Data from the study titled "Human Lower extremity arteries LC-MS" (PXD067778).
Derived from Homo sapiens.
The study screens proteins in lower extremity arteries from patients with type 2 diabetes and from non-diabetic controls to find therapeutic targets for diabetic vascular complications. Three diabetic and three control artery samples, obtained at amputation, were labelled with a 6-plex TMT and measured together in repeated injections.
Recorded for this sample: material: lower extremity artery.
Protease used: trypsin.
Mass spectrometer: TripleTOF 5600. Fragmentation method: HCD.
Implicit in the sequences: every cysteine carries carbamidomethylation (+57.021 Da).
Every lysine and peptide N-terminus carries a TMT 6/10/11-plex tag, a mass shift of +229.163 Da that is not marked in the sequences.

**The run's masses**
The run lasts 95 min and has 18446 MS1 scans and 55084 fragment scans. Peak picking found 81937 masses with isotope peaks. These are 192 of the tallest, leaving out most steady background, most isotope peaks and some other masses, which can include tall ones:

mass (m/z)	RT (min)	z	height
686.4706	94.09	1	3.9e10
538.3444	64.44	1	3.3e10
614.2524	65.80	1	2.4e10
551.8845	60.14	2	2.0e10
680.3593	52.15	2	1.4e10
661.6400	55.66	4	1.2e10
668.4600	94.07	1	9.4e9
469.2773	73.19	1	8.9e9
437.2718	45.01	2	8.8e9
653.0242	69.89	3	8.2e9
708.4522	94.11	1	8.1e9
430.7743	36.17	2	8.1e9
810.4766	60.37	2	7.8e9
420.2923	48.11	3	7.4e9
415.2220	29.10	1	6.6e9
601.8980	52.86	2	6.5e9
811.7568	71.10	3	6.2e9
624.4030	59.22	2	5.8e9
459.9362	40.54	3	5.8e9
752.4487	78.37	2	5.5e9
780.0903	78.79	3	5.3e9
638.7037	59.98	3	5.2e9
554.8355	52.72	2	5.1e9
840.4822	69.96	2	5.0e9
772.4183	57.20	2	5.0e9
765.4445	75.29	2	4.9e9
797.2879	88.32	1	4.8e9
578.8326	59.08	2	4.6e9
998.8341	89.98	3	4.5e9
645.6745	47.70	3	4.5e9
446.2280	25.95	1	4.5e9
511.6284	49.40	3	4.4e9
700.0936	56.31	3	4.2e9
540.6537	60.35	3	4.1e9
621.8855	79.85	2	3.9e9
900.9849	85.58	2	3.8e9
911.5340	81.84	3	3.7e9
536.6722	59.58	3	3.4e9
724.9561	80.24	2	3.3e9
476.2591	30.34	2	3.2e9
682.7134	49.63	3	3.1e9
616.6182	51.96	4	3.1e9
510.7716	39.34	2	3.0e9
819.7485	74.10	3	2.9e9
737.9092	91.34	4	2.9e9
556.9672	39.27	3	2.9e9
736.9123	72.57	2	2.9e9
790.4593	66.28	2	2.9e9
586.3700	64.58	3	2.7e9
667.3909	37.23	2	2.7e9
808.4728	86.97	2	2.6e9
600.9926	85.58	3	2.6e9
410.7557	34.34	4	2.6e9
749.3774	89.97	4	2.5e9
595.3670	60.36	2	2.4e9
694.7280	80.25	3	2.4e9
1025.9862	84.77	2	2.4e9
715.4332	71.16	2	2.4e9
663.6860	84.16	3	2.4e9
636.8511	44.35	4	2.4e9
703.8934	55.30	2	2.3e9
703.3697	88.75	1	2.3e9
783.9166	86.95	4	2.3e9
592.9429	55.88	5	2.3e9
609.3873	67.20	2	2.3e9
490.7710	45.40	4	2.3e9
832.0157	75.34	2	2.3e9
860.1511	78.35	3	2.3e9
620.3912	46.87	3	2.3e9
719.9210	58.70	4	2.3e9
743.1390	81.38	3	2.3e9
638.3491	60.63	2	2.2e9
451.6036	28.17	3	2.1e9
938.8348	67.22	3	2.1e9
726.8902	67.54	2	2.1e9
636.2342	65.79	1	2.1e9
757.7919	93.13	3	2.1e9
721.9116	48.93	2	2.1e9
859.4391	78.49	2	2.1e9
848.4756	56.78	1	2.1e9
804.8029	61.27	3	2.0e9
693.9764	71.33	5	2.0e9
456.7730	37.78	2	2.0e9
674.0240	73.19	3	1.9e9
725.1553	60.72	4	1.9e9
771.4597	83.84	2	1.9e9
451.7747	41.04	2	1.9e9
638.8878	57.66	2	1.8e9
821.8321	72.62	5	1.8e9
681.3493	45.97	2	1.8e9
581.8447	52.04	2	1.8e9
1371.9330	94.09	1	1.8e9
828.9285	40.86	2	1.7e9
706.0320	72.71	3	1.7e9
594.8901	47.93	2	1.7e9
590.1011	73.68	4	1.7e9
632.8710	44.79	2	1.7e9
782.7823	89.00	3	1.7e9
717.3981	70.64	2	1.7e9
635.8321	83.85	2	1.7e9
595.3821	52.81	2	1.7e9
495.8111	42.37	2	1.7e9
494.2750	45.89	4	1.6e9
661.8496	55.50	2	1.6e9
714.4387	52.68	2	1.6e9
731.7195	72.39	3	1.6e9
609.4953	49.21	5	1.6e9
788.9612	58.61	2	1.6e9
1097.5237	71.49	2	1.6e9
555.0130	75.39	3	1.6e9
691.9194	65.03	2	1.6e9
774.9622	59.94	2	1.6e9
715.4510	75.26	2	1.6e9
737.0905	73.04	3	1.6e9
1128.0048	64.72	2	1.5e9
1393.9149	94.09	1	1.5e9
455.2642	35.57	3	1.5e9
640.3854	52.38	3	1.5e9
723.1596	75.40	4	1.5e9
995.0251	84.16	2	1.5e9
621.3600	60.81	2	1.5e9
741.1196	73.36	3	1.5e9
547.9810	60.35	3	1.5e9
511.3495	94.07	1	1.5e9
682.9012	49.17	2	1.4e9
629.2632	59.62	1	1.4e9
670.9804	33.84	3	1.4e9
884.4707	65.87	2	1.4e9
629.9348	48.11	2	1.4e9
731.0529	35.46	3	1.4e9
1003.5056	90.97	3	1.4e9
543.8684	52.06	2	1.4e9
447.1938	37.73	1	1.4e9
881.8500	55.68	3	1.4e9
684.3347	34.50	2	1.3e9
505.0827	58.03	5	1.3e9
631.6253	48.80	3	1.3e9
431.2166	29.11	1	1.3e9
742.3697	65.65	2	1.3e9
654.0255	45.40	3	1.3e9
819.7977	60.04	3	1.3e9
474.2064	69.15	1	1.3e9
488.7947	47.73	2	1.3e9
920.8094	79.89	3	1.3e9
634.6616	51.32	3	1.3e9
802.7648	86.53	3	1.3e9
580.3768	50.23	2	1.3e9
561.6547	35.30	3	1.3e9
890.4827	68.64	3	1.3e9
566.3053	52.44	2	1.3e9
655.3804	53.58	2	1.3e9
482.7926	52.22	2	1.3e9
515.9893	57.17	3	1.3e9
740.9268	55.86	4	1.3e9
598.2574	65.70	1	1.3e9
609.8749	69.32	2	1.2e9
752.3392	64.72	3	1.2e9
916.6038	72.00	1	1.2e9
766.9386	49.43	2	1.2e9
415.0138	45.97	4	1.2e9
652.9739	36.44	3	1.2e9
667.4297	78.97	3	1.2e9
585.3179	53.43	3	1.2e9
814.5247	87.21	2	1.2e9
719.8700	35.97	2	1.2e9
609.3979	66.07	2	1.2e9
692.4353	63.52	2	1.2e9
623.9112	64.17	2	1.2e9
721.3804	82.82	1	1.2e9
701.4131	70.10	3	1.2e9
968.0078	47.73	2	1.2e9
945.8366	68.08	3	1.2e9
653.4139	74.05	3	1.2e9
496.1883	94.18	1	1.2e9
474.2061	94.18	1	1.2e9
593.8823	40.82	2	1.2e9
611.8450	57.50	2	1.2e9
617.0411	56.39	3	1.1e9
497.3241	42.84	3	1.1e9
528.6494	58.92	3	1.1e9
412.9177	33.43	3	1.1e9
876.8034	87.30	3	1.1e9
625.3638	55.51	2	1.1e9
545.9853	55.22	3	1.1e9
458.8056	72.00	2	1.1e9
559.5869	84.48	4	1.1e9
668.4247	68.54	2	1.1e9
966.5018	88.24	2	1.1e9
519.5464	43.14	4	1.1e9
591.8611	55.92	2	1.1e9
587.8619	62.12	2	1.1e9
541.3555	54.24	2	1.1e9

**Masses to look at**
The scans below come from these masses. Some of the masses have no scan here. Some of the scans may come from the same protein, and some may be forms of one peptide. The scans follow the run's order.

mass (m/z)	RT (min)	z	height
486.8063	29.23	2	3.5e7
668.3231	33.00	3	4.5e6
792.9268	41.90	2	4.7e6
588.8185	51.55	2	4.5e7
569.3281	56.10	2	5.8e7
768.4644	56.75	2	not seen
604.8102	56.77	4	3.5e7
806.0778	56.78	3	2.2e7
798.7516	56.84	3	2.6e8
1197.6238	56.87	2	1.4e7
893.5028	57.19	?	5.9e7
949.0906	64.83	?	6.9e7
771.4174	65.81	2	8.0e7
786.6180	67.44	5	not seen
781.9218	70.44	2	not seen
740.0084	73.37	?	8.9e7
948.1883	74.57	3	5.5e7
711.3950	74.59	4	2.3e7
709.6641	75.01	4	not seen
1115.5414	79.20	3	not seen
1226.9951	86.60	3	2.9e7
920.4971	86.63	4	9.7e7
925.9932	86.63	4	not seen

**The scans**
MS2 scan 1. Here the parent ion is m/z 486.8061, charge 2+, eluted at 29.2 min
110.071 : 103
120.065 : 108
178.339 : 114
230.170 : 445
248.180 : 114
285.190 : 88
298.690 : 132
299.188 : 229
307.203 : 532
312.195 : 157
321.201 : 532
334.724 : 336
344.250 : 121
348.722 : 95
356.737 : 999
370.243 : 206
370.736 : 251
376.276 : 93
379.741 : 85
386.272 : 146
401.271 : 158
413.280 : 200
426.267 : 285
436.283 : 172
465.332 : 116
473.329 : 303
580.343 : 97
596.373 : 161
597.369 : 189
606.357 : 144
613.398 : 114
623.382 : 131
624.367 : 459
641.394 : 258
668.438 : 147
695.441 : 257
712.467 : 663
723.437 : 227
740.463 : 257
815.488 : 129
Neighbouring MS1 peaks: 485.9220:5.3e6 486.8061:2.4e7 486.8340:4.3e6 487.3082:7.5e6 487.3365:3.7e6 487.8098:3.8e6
Matched peaks: 120.07: y1, 386.27: b1, 641.39: b4, 321.20: b4²⁺, 740.46: b5, 370.74: b5²⁺, 426.27: b2-NH3, 623.38: b4-H2O, 624.37: b4-NH3, 312.20: b4-H2O²⁺, 723.44: b5-NH3, 613.40: a4, 712.47: a5, 230.17: tag ion
Proposed sequence: RGPTVIT 90%

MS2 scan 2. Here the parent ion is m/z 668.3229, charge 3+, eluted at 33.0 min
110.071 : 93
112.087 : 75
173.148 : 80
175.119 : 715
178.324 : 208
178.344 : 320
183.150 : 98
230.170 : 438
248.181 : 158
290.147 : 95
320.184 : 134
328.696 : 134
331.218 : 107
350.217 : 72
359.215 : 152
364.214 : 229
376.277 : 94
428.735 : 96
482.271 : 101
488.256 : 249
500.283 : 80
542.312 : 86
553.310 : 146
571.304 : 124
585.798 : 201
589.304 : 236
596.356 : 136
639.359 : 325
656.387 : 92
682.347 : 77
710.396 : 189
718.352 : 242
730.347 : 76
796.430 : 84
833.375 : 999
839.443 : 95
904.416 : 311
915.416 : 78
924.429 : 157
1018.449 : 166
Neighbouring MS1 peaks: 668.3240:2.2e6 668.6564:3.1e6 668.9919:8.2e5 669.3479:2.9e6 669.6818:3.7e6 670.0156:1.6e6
Matched peaks: 175.12: y1, 290.15: y2, 656.39: y5, 328.70: y5²⁺, 364.21: y6²⁺, 428.74: y7²⁺, 585.80: y10²⁺, 359.22: b1, 488.26: b2, 589.30: b3, 718.35: b4, 833.38: b5, 904.42: b6, 1018.45: b7, 542.31: y4-NH3, 639.36: y5-NH3, 320.18: y5-NH3²⁺, 710.40: y6-NH3, 839.44: y7-NH3, 331.22: a1, 482.27: internal PLRD, 112.09: imm(R-NH3), 230.17: tag ion
Proposed sequence: EETEDANEEAPLRDR 99%

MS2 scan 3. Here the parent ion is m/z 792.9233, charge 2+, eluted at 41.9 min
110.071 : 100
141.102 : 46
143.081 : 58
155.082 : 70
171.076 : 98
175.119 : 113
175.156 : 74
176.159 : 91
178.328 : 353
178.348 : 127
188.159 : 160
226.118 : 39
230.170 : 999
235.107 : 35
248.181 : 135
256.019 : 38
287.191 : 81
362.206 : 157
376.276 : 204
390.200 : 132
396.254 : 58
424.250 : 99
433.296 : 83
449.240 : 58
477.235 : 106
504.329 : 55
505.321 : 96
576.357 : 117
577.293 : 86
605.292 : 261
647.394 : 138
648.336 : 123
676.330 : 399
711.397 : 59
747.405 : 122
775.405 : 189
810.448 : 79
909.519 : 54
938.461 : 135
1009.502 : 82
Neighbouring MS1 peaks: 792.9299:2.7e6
Matched peaks: 376.28: y1, 505.32: y2, 576.36: y3, 647.39: y4, 810.45: y5, 909.52: y6, 390.20: b1, 477.24: b2, 605.29: b3, 676.33: b4, 775.41: b5, 938.46: b6, 1009.50: b7, 362.21: a1, 449.24: a2, 577.29: a3, 648.34: a4, 747.41: a5, 143.08: internal AA, 235.11: internal YA, 230.17: tag ion
Proposed sequence: CSQAVYAAEK 90%

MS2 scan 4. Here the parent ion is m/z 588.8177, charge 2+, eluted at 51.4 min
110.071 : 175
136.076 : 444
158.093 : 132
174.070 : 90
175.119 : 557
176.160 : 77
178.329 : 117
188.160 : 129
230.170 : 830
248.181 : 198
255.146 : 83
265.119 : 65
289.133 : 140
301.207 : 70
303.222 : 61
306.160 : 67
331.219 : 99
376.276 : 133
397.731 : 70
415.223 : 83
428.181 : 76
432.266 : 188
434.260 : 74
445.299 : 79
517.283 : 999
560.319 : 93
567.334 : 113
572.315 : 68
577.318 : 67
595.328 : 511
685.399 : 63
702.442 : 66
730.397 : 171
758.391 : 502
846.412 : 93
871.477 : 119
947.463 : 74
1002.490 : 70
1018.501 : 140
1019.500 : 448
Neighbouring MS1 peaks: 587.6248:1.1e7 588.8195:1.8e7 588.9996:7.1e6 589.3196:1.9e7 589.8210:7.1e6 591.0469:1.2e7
Matched peaks: 175.12: y1, 306.16: y2, 846.41: y6, 331.22: b1, 432.27: b2, 595.33: b3, 758.39: b4, 871.48: b5, 158.09: y1-NH3, 289.13: y2-NH3, 577.32: b3-H2O, 303.22: a1, 567.33: a3, 730.40: a4, 265.12: internal TY, 428.18: internal TYY, 136.08: imm(Y), 230.17: tag ion
Proposed sequence: TTYYIMR 99%

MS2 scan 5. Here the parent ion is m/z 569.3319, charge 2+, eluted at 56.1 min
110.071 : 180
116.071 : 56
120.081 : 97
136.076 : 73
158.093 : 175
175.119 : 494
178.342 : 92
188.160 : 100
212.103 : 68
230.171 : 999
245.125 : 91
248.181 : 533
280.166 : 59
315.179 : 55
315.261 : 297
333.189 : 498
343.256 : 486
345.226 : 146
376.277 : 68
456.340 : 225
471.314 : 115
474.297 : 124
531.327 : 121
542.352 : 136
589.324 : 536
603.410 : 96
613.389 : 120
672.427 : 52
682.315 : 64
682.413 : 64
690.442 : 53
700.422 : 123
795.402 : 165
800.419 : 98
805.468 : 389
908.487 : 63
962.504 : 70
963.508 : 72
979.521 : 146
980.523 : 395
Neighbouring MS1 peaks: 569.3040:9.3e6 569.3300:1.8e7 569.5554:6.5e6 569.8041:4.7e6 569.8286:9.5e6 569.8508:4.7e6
Matched peaks: 175.12: y1, 333.19: y3, 682.32: y6, 795.40: y7, 343.26: b1, 456.34: b2, 603.41: b3, 690.44: b4, 805.47: b5, 158.09: y1-NH3, 245.13: y2-NH3, 315.18: y3-H2O, 672.43: b4-H2O, 315.26: a1, 120.08: imm(F), 230.17: tag ion
Proposed sequence: IIFSDASR 90%
Probable co-eluting peptide: AGLAASLAGPHSIVGR [z=3] - 471.31: b3, 531.33: y5, 542.35: b4, 613.39: b5, 700.42: b6

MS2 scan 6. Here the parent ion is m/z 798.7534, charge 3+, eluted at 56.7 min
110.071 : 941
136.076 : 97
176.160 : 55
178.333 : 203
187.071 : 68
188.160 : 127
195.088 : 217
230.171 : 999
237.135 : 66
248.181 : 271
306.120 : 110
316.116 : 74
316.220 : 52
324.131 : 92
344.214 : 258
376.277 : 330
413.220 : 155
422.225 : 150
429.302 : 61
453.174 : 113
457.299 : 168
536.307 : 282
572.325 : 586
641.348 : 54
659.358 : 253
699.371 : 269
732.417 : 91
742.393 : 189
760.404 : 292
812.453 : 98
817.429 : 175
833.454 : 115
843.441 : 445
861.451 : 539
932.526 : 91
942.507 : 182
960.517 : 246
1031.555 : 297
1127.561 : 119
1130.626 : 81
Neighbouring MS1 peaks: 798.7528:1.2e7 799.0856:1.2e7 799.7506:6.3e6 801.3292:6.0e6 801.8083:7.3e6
Matched peaks: 376.28: y1, 536.31: y2, 699.37: y3, 812.45: y4, 1127.56: y7, 344.21: b1, 457.30: b2, 572.33: b3, 659.36: b4, 760.40: b5, 861.45: b6, 960.52: b7, 1031.56: b8, 1130.63: b9, 641.35: b4-H2O, 742.39: b5-H2O, 843.44: b6-H2O, 942.51: b7-H2O, 316.22: a1, 429.30: a2, 833.45: a6, 932.53: a7, 187.07: internal GE, 195.09: internal HG, 237.14: internal VH, 306.12: internal HGE-H2O, 316.12: internal GEE, 324.13: internal HGE, 453.17: internal HGEE, 110.07: imm(H), 136.08: imm(Y), 230.17: tag ion
Proposed sequence: NLDSTTVAVHGEEIYCK 99%

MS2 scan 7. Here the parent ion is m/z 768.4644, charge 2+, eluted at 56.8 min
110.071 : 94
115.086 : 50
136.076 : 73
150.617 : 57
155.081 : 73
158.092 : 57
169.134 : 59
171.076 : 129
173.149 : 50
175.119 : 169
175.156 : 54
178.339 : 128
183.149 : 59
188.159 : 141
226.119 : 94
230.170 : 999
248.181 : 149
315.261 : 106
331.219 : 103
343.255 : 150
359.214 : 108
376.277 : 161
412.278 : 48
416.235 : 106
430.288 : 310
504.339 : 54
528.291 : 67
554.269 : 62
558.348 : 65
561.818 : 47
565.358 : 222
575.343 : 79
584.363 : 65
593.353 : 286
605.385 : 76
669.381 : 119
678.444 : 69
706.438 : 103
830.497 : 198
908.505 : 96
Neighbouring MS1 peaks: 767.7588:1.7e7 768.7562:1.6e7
Matched peaks: 376.28: y1, 504.34: y2, 605.39: y3, 830.50: y5, 343.26: b1, 430.29: b2, 593.35: b3, 706.44: b4, 412.28: b2-H2O, 575.34: b3-H2O, 315.26: a1, 565.36: a3, 678.44: a4, 136.08: imm(Y), 230.17: tag ion
Proposed sequence: LSYIPQTQK 99%

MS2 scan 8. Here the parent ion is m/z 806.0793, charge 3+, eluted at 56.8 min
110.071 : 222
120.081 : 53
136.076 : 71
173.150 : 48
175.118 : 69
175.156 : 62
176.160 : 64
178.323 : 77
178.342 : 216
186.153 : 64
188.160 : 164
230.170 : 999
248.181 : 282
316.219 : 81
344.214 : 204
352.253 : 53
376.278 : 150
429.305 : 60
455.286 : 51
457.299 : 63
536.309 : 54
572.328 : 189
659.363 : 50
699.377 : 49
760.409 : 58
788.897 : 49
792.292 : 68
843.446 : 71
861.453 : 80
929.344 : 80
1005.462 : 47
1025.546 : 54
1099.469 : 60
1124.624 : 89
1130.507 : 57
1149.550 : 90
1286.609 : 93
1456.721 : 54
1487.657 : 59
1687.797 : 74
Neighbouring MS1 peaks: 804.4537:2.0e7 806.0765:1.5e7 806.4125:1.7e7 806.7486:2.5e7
Relative to scan 6, the neutral mass is about 21.98 Da heavier. Shared peaks include scan 6's b2, b3, b4, b5, b6, y1, y2 and y3. Shifted by that mass: that scan's y7 to 1149.55.
Matched peaks: 376.28: y1, 536.31: y2, 699.38: y3, 1149.55: y7, 1286.61: y8, 1456.72: y10, 344.21: b1, 457.30: b2, 572.33: b3, 659.36: b4, 760.41: b5, 861.45: b6, 843.45: b6-H2O, 316.22: a1, 429.31: a2, 110.07: imm(H), 136.08: imm(Y), 230.17: tag ion
Proposed sequence: NLDSTTVAVHGEEIYCK plus a sodium ion in place of a proton (+21.982 Da), site not determined 90%

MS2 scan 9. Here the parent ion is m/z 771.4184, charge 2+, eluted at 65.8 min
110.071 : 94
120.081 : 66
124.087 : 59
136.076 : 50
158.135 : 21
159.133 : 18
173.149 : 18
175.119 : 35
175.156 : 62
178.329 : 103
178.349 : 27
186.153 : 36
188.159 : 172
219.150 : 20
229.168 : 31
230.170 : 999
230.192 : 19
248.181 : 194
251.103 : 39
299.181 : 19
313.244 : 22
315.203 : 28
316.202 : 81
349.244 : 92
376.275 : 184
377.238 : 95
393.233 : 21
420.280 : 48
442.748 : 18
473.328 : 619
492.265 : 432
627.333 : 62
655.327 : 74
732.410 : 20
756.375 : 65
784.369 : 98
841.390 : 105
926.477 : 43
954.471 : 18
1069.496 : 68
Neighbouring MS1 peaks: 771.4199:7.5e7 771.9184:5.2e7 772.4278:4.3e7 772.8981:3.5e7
Matched peaks: 376.28: y1, 473.33: y2, 377.24: b1, 492.27: b2, 655.33: b3, 784.37: b4, 841.39: b5, 954.47: b6, 1069.50: b7, 349.24: a1, 627.33: a3, 756.38: a4, 926.48: a6, 120.08: imm(F), 136.08: imm(Y), 230.17: tag ion
Proposed sequence: FDYEGLDPK 99%

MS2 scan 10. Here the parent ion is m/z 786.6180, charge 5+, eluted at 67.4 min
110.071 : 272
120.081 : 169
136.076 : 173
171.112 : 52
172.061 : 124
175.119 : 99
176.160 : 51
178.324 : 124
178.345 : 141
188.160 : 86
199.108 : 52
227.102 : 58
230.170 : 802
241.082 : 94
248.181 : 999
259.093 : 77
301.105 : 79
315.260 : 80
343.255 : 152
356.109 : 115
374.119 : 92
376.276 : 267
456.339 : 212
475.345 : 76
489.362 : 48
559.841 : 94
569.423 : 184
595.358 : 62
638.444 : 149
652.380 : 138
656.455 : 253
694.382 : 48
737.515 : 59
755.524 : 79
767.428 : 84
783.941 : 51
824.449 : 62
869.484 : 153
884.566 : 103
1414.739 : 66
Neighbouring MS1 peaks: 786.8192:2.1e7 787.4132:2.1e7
Matched peaks: 376.28: y1, 475.35: y2, 869.48: y5, 767.43: y8²⁺, 343.26: b1, 456.34: b2, 569.42: b3, 656.46: b4, 755.52: b5, 884.57: b6, 638.44: b4-H2O, 737.52: b5-H2O, 315.26: a1, 171.11: internal PT-CO, 199.11: internal PT, 227.10: internal EP, 110.07: imm(H), 120.08: imm(F), 136.08: imm(Y), 230.17: tag ion
Proposed sequence: ILLSVEPTDQGCYPLNN(deam)HLFCKPCHVK picked at isotope +1 40% or ILLSVEPTDQGCYPLN(deam)NHLFCKPCHVK picked at isotope +1 35% or ILLSVEPTDQ(deam)GCYPLNNHLFCKPCHVK picked at isotope +1 10% or ILLSVEPTDQGCYPLNNHLFCKPCHVK picked at isotope +2 5%
The 1 Da shift has two readings: isotope or deamidation.

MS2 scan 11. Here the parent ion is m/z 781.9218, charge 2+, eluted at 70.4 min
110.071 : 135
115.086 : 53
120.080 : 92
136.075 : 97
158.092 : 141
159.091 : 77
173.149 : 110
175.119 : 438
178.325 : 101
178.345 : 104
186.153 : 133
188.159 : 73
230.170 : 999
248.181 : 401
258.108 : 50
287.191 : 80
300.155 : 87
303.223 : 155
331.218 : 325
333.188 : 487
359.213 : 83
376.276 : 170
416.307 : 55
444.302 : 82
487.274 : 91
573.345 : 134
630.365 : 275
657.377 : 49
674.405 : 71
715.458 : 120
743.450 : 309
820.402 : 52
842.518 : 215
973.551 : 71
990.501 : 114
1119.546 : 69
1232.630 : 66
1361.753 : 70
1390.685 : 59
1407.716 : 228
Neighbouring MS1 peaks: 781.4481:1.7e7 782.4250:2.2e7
Matched peaks: 175.12: y1, 333.19: y3, 820.40: y8, 990.50: y10, 1119.55: y11, 1232.63: y12, 331.22: b1, 444.30: b2, 573.35: b3, 630.37: b4, 743.45: b5, 842.52: b6, 973.55: b7, 158.09: y1-NH3, 303.22: a1, 416.31: a2, 715.46: a5, 258.11: internal AAD, 300.16: internal IEG, 230.17: tag ion
Proposed sequence: TIEGIVMAADSAR 99%

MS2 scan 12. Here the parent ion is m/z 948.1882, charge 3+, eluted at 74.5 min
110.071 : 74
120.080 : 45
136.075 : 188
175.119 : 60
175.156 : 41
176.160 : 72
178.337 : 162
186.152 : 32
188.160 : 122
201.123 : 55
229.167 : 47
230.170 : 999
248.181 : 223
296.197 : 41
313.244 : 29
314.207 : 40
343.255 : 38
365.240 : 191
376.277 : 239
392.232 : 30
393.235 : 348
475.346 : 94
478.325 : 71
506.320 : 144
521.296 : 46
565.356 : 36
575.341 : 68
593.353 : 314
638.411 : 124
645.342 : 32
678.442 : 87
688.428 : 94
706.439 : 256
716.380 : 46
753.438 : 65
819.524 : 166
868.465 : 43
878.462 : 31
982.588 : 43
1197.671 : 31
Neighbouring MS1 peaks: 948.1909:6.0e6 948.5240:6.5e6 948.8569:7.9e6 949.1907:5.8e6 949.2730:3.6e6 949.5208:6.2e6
Matched peaks: 376.28: y1, 475.35: y2, 638.41: y3, 753.44: y4, 868.47: y5, 393.24: b1, 506.32: b2, 593.35: b3, 706.44: b4, 819.52: b5, 982.59: b6, 1197.67: b8, 575.34: b3-H2O, 688.43: b4-H2O, 365.24: a1, 478.33: a2, 565.36: a3, 678.44: a4, 201.12: internal IS, 296.20: internal ISL-H2O, 314.21: internal ISL, 645.34: internal GKDD, 136.08: imm(Y), 230.17: tag ion
Proposed sequence: YISLIYTNYEAGKDDYVK 99%

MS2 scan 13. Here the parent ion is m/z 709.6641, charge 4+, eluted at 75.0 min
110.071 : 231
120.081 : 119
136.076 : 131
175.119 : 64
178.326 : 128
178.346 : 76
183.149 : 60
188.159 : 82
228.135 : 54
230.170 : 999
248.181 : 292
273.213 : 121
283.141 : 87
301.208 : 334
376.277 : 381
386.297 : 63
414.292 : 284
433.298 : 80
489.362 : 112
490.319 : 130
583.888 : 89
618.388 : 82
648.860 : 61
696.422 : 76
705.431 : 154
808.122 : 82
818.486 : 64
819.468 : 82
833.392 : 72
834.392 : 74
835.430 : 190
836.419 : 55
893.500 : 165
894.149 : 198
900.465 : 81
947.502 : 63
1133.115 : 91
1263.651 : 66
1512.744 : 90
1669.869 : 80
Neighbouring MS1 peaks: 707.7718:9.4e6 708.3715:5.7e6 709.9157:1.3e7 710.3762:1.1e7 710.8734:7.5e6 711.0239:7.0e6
Matched peaks: 376.28: y1, 433.30: y2, 490.32: y3, 1669.87: y13, 808.12: y18³⁺, 301.21: b1, 414.29: b2, 696.42: b5, 583.89: b7²⁺, 273.21: a1, 386.30: a2, 283.14: internal PGQ, 120.08: imm(F), 230.17: tag ion
Proposed sequence: ALPGQLKPFETLLSQNQGGK with a sodium ion in place of a proton (+21.982 Da); the site is not settled 40% or another sequence or form 60%

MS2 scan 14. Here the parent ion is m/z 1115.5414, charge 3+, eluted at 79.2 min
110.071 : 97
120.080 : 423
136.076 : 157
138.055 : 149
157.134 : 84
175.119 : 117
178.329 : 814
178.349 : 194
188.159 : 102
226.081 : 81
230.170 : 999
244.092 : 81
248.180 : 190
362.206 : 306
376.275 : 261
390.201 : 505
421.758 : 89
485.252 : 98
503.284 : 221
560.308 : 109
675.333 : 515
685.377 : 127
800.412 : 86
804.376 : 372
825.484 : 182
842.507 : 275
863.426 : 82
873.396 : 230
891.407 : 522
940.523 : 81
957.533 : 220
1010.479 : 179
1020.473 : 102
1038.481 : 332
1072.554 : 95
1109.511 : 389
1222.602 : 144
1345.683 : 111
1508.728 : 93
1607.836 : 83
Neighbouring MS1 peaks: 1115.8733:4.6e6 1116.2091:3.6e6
Matched peaks: 376.28: y1, 842.51: y4, 421.76: y4²⁺, 957.53: y5, 1072.55: y6, 1345.68: y8, 1508.73: y9, 390.20: b1, 503.28: b2, 560.31: b3, 675.33: b4, 804.38: b5, 891.41: b6, 1038.48: b7, 1109.51: b8, 1222.60: b9, 825.48: y4-NH3, 873.40: b6-H2O, 1020.47: b7-H2O, 362.21: a1, 1010.48: a7, 226.08: internal NE-H2O, 244.09: internal NE, 120.08: imm(F), 136.08: imm(Y), 230.17: tag ion
Proposed sequence: CIGDESFALGSQNEVYCLDDFYRK 99%

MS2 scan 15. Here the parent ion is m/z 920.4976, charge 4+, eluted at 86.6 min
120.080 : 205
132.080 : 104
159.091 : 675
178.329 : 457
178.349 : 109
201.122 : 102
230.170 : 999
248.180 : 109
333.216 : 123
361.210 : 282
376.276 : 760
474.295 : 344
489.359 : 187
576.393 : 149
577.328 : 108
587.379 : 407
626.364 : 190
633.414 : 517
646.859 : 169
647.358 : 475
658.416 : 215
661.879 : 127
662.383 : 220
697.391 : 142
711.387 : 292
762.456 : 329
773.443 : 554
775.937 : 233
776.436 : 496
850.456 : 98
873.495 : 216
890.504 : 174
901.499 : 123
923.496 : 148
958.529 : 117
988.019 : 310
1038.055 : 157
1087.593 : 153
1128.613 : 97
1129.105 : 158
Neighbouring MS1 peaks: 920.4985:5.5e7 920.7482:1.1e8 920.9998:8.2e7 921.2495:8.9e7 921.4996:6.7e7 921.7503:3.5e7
Matched peaks: 376.28: y1, 489.36: y2, 576.39: y3, 633.41: y4, 762.46: y5, 361.21: b1, 474.30: b2, 587.38: b3, 658.42: b4, 773.44: b5, 901.50: b6, 958.53: b7, 923.50: b12²⁺, 988.02: b13²⁺, 873.50: y6-NH3, 850.46: b11-NH3²⁺, 1128.61: b16-H2O²⁺, 1129.11: b16-NH3²⁺, 333.22: a1, 201.12: internal VT, 159.09: imm(W), 230.17: tag ion
Proposed sequence: MLLADQGQSWKEEVVTVETWQEGSLK 99%

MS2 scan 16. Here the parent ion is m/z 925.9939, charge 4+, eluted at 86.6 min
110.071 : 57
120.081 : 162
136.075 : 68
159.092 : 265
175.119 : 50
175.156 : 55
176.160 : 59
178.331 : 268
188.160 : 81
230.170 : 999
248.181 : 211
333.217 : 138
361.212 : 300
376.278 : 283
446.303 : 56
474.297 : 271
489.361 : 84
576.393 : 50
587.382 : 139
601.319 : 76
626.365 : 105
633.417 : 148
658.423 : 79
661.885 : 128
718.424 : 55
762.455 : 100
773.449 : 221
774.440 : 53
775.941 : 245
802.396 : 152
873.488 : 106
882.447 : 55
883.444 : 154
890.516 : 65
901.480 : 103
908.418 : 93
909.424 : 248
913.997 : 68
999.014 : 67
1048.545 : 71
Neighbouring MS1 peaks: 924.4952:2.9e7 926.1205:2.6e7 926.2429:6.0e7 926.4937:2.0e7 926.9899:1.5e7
Compared with scan 15, the neutral mass is about 21.99 Da heavier. Recurring here: that scan's b3, b4, b5, y1, y2, y3, y4 and y5. Moved by the same mass, divided by the ion's charge: that scan's b13²⁺ to 999.01.
Matched peaks: 376.28: y1, 489.36: y2, 576.39: y3, 633.42: y4, 762.46: y5, 890.52: y6, 361.21: b1, 474.30: b2, 587.38: b3, 658.42: b4, 773.45: b5, 999.01: b13²⁺, 1048.55: b14²⁺, 873.49: y6-NH3, 333.22: a1, 446.30: a2, 159.09: imm(W), 230.17: tag ion
Proposed sequence: MLLADQGQSWKEEVVTVETWQEGSLK plus a sodium ion in place of a proton (+21.982 Da), site not determined 90%

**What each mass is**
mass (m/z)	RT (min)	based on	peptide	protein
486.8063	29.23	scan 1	RGPTVIT	PGM5
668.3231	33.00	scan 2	EETEDANEEAPLRDR	SRL
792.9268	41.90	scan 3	CSQAVYAAEK	CSRP1
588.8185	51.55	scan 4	TTYYIMR	PGM5
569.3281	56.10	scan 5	IIFSDASR	PGM5
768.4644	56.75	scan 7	LSYIPQTQK	SYNPO2
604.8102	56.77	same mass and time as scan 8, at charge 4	NLDSTTVAVHGEEIYCK and a sodium ion in place of a proton (+21.982 Da), position not fixed by the fragments	CSRP1
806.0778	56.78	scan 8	NLDSTTVAVHGEEIYCK with a sodium ion in place of a proton (+21.982 Da) (unlocalised)	CSRP1
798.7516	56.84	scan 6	NLDSTTVAVHGEEIYCK	CSRP1
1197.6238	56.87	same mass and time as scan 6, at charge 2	NLDSTTVAVHGEEIYCK	CSRP1
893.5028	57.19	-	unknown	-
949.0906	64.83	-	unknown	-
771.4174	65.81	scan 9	FDYEGLDPK	PGM5
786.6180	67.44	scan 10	ILLSVEPTDQGCYPLNN(deam)HLFCKPCHVK picked at isotope +1 (uncertain)	FBLIM1
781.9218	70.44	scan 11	TIEGIVMAADSAR	SRL
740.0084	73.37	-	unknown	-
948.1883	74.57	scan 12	YISLIYTNYEAGKDDYVK	GSTP1
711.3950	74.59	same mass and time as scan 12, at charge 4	YISLIYTNYEAGKDDYVK	GSTP1
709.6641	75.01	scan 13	ALPGQLKPFETLLSQNQGGK, carrying a sodium ion in place of a proton (+21.982 Da) at an undetermined site (only a guess)	GSTP1, if the peptide is right
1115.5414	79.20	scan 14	CIGDESFALGSQNEVYCLDDFYRK	FBLIM1
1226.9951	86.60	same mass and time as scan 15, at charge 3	MLLADQGQSWKEEVVTVETWQEGSLK	GSTP1
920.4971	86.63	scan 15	MLLADQGQSWKEEVVTVETWQEGSLK	GSTP1
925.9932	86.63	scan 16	MLLADQGQSWKEEVVTVETWQEGSLK + a sodium ion in place of a proton (+21.982 Da) (site open)	GSTP1

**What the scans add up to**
- Scans 1, 4, 5 and 9: 4 peptides of Phosphoglucomutase-like protein 5 (PGM5, Q15124). These scans cover residues 433-448, 497-504 and 561-567 of its 567 residues.
- Scans 2 and 11: 2 peptides of Sarcalumenin (SRL, Q86TD4). These scans cover residues 21-35 and 145-157 of its 473 residues.
- Scans 3, 6 and 8: 2 peptides of Cysteine and glycine-rich protein 1 (CSRP1, P21291). These scans cover residues 43-59 and 122-131 of its 193 residues.
- Scans 10 and 14: 2 peptides of Filamin-binding LIM protein 1 (FBLIM1, Q8WUP2). These scans cover residues 275-298 and 340-366 of its 373 residues.
- Scans 12, 15 and 16: 2 peptides of Glutathione S-transferase P (GSTP1, P09211). These scans cover residues 20-45 and 104-121 of its 210 residues. Scan 13 may belong here too.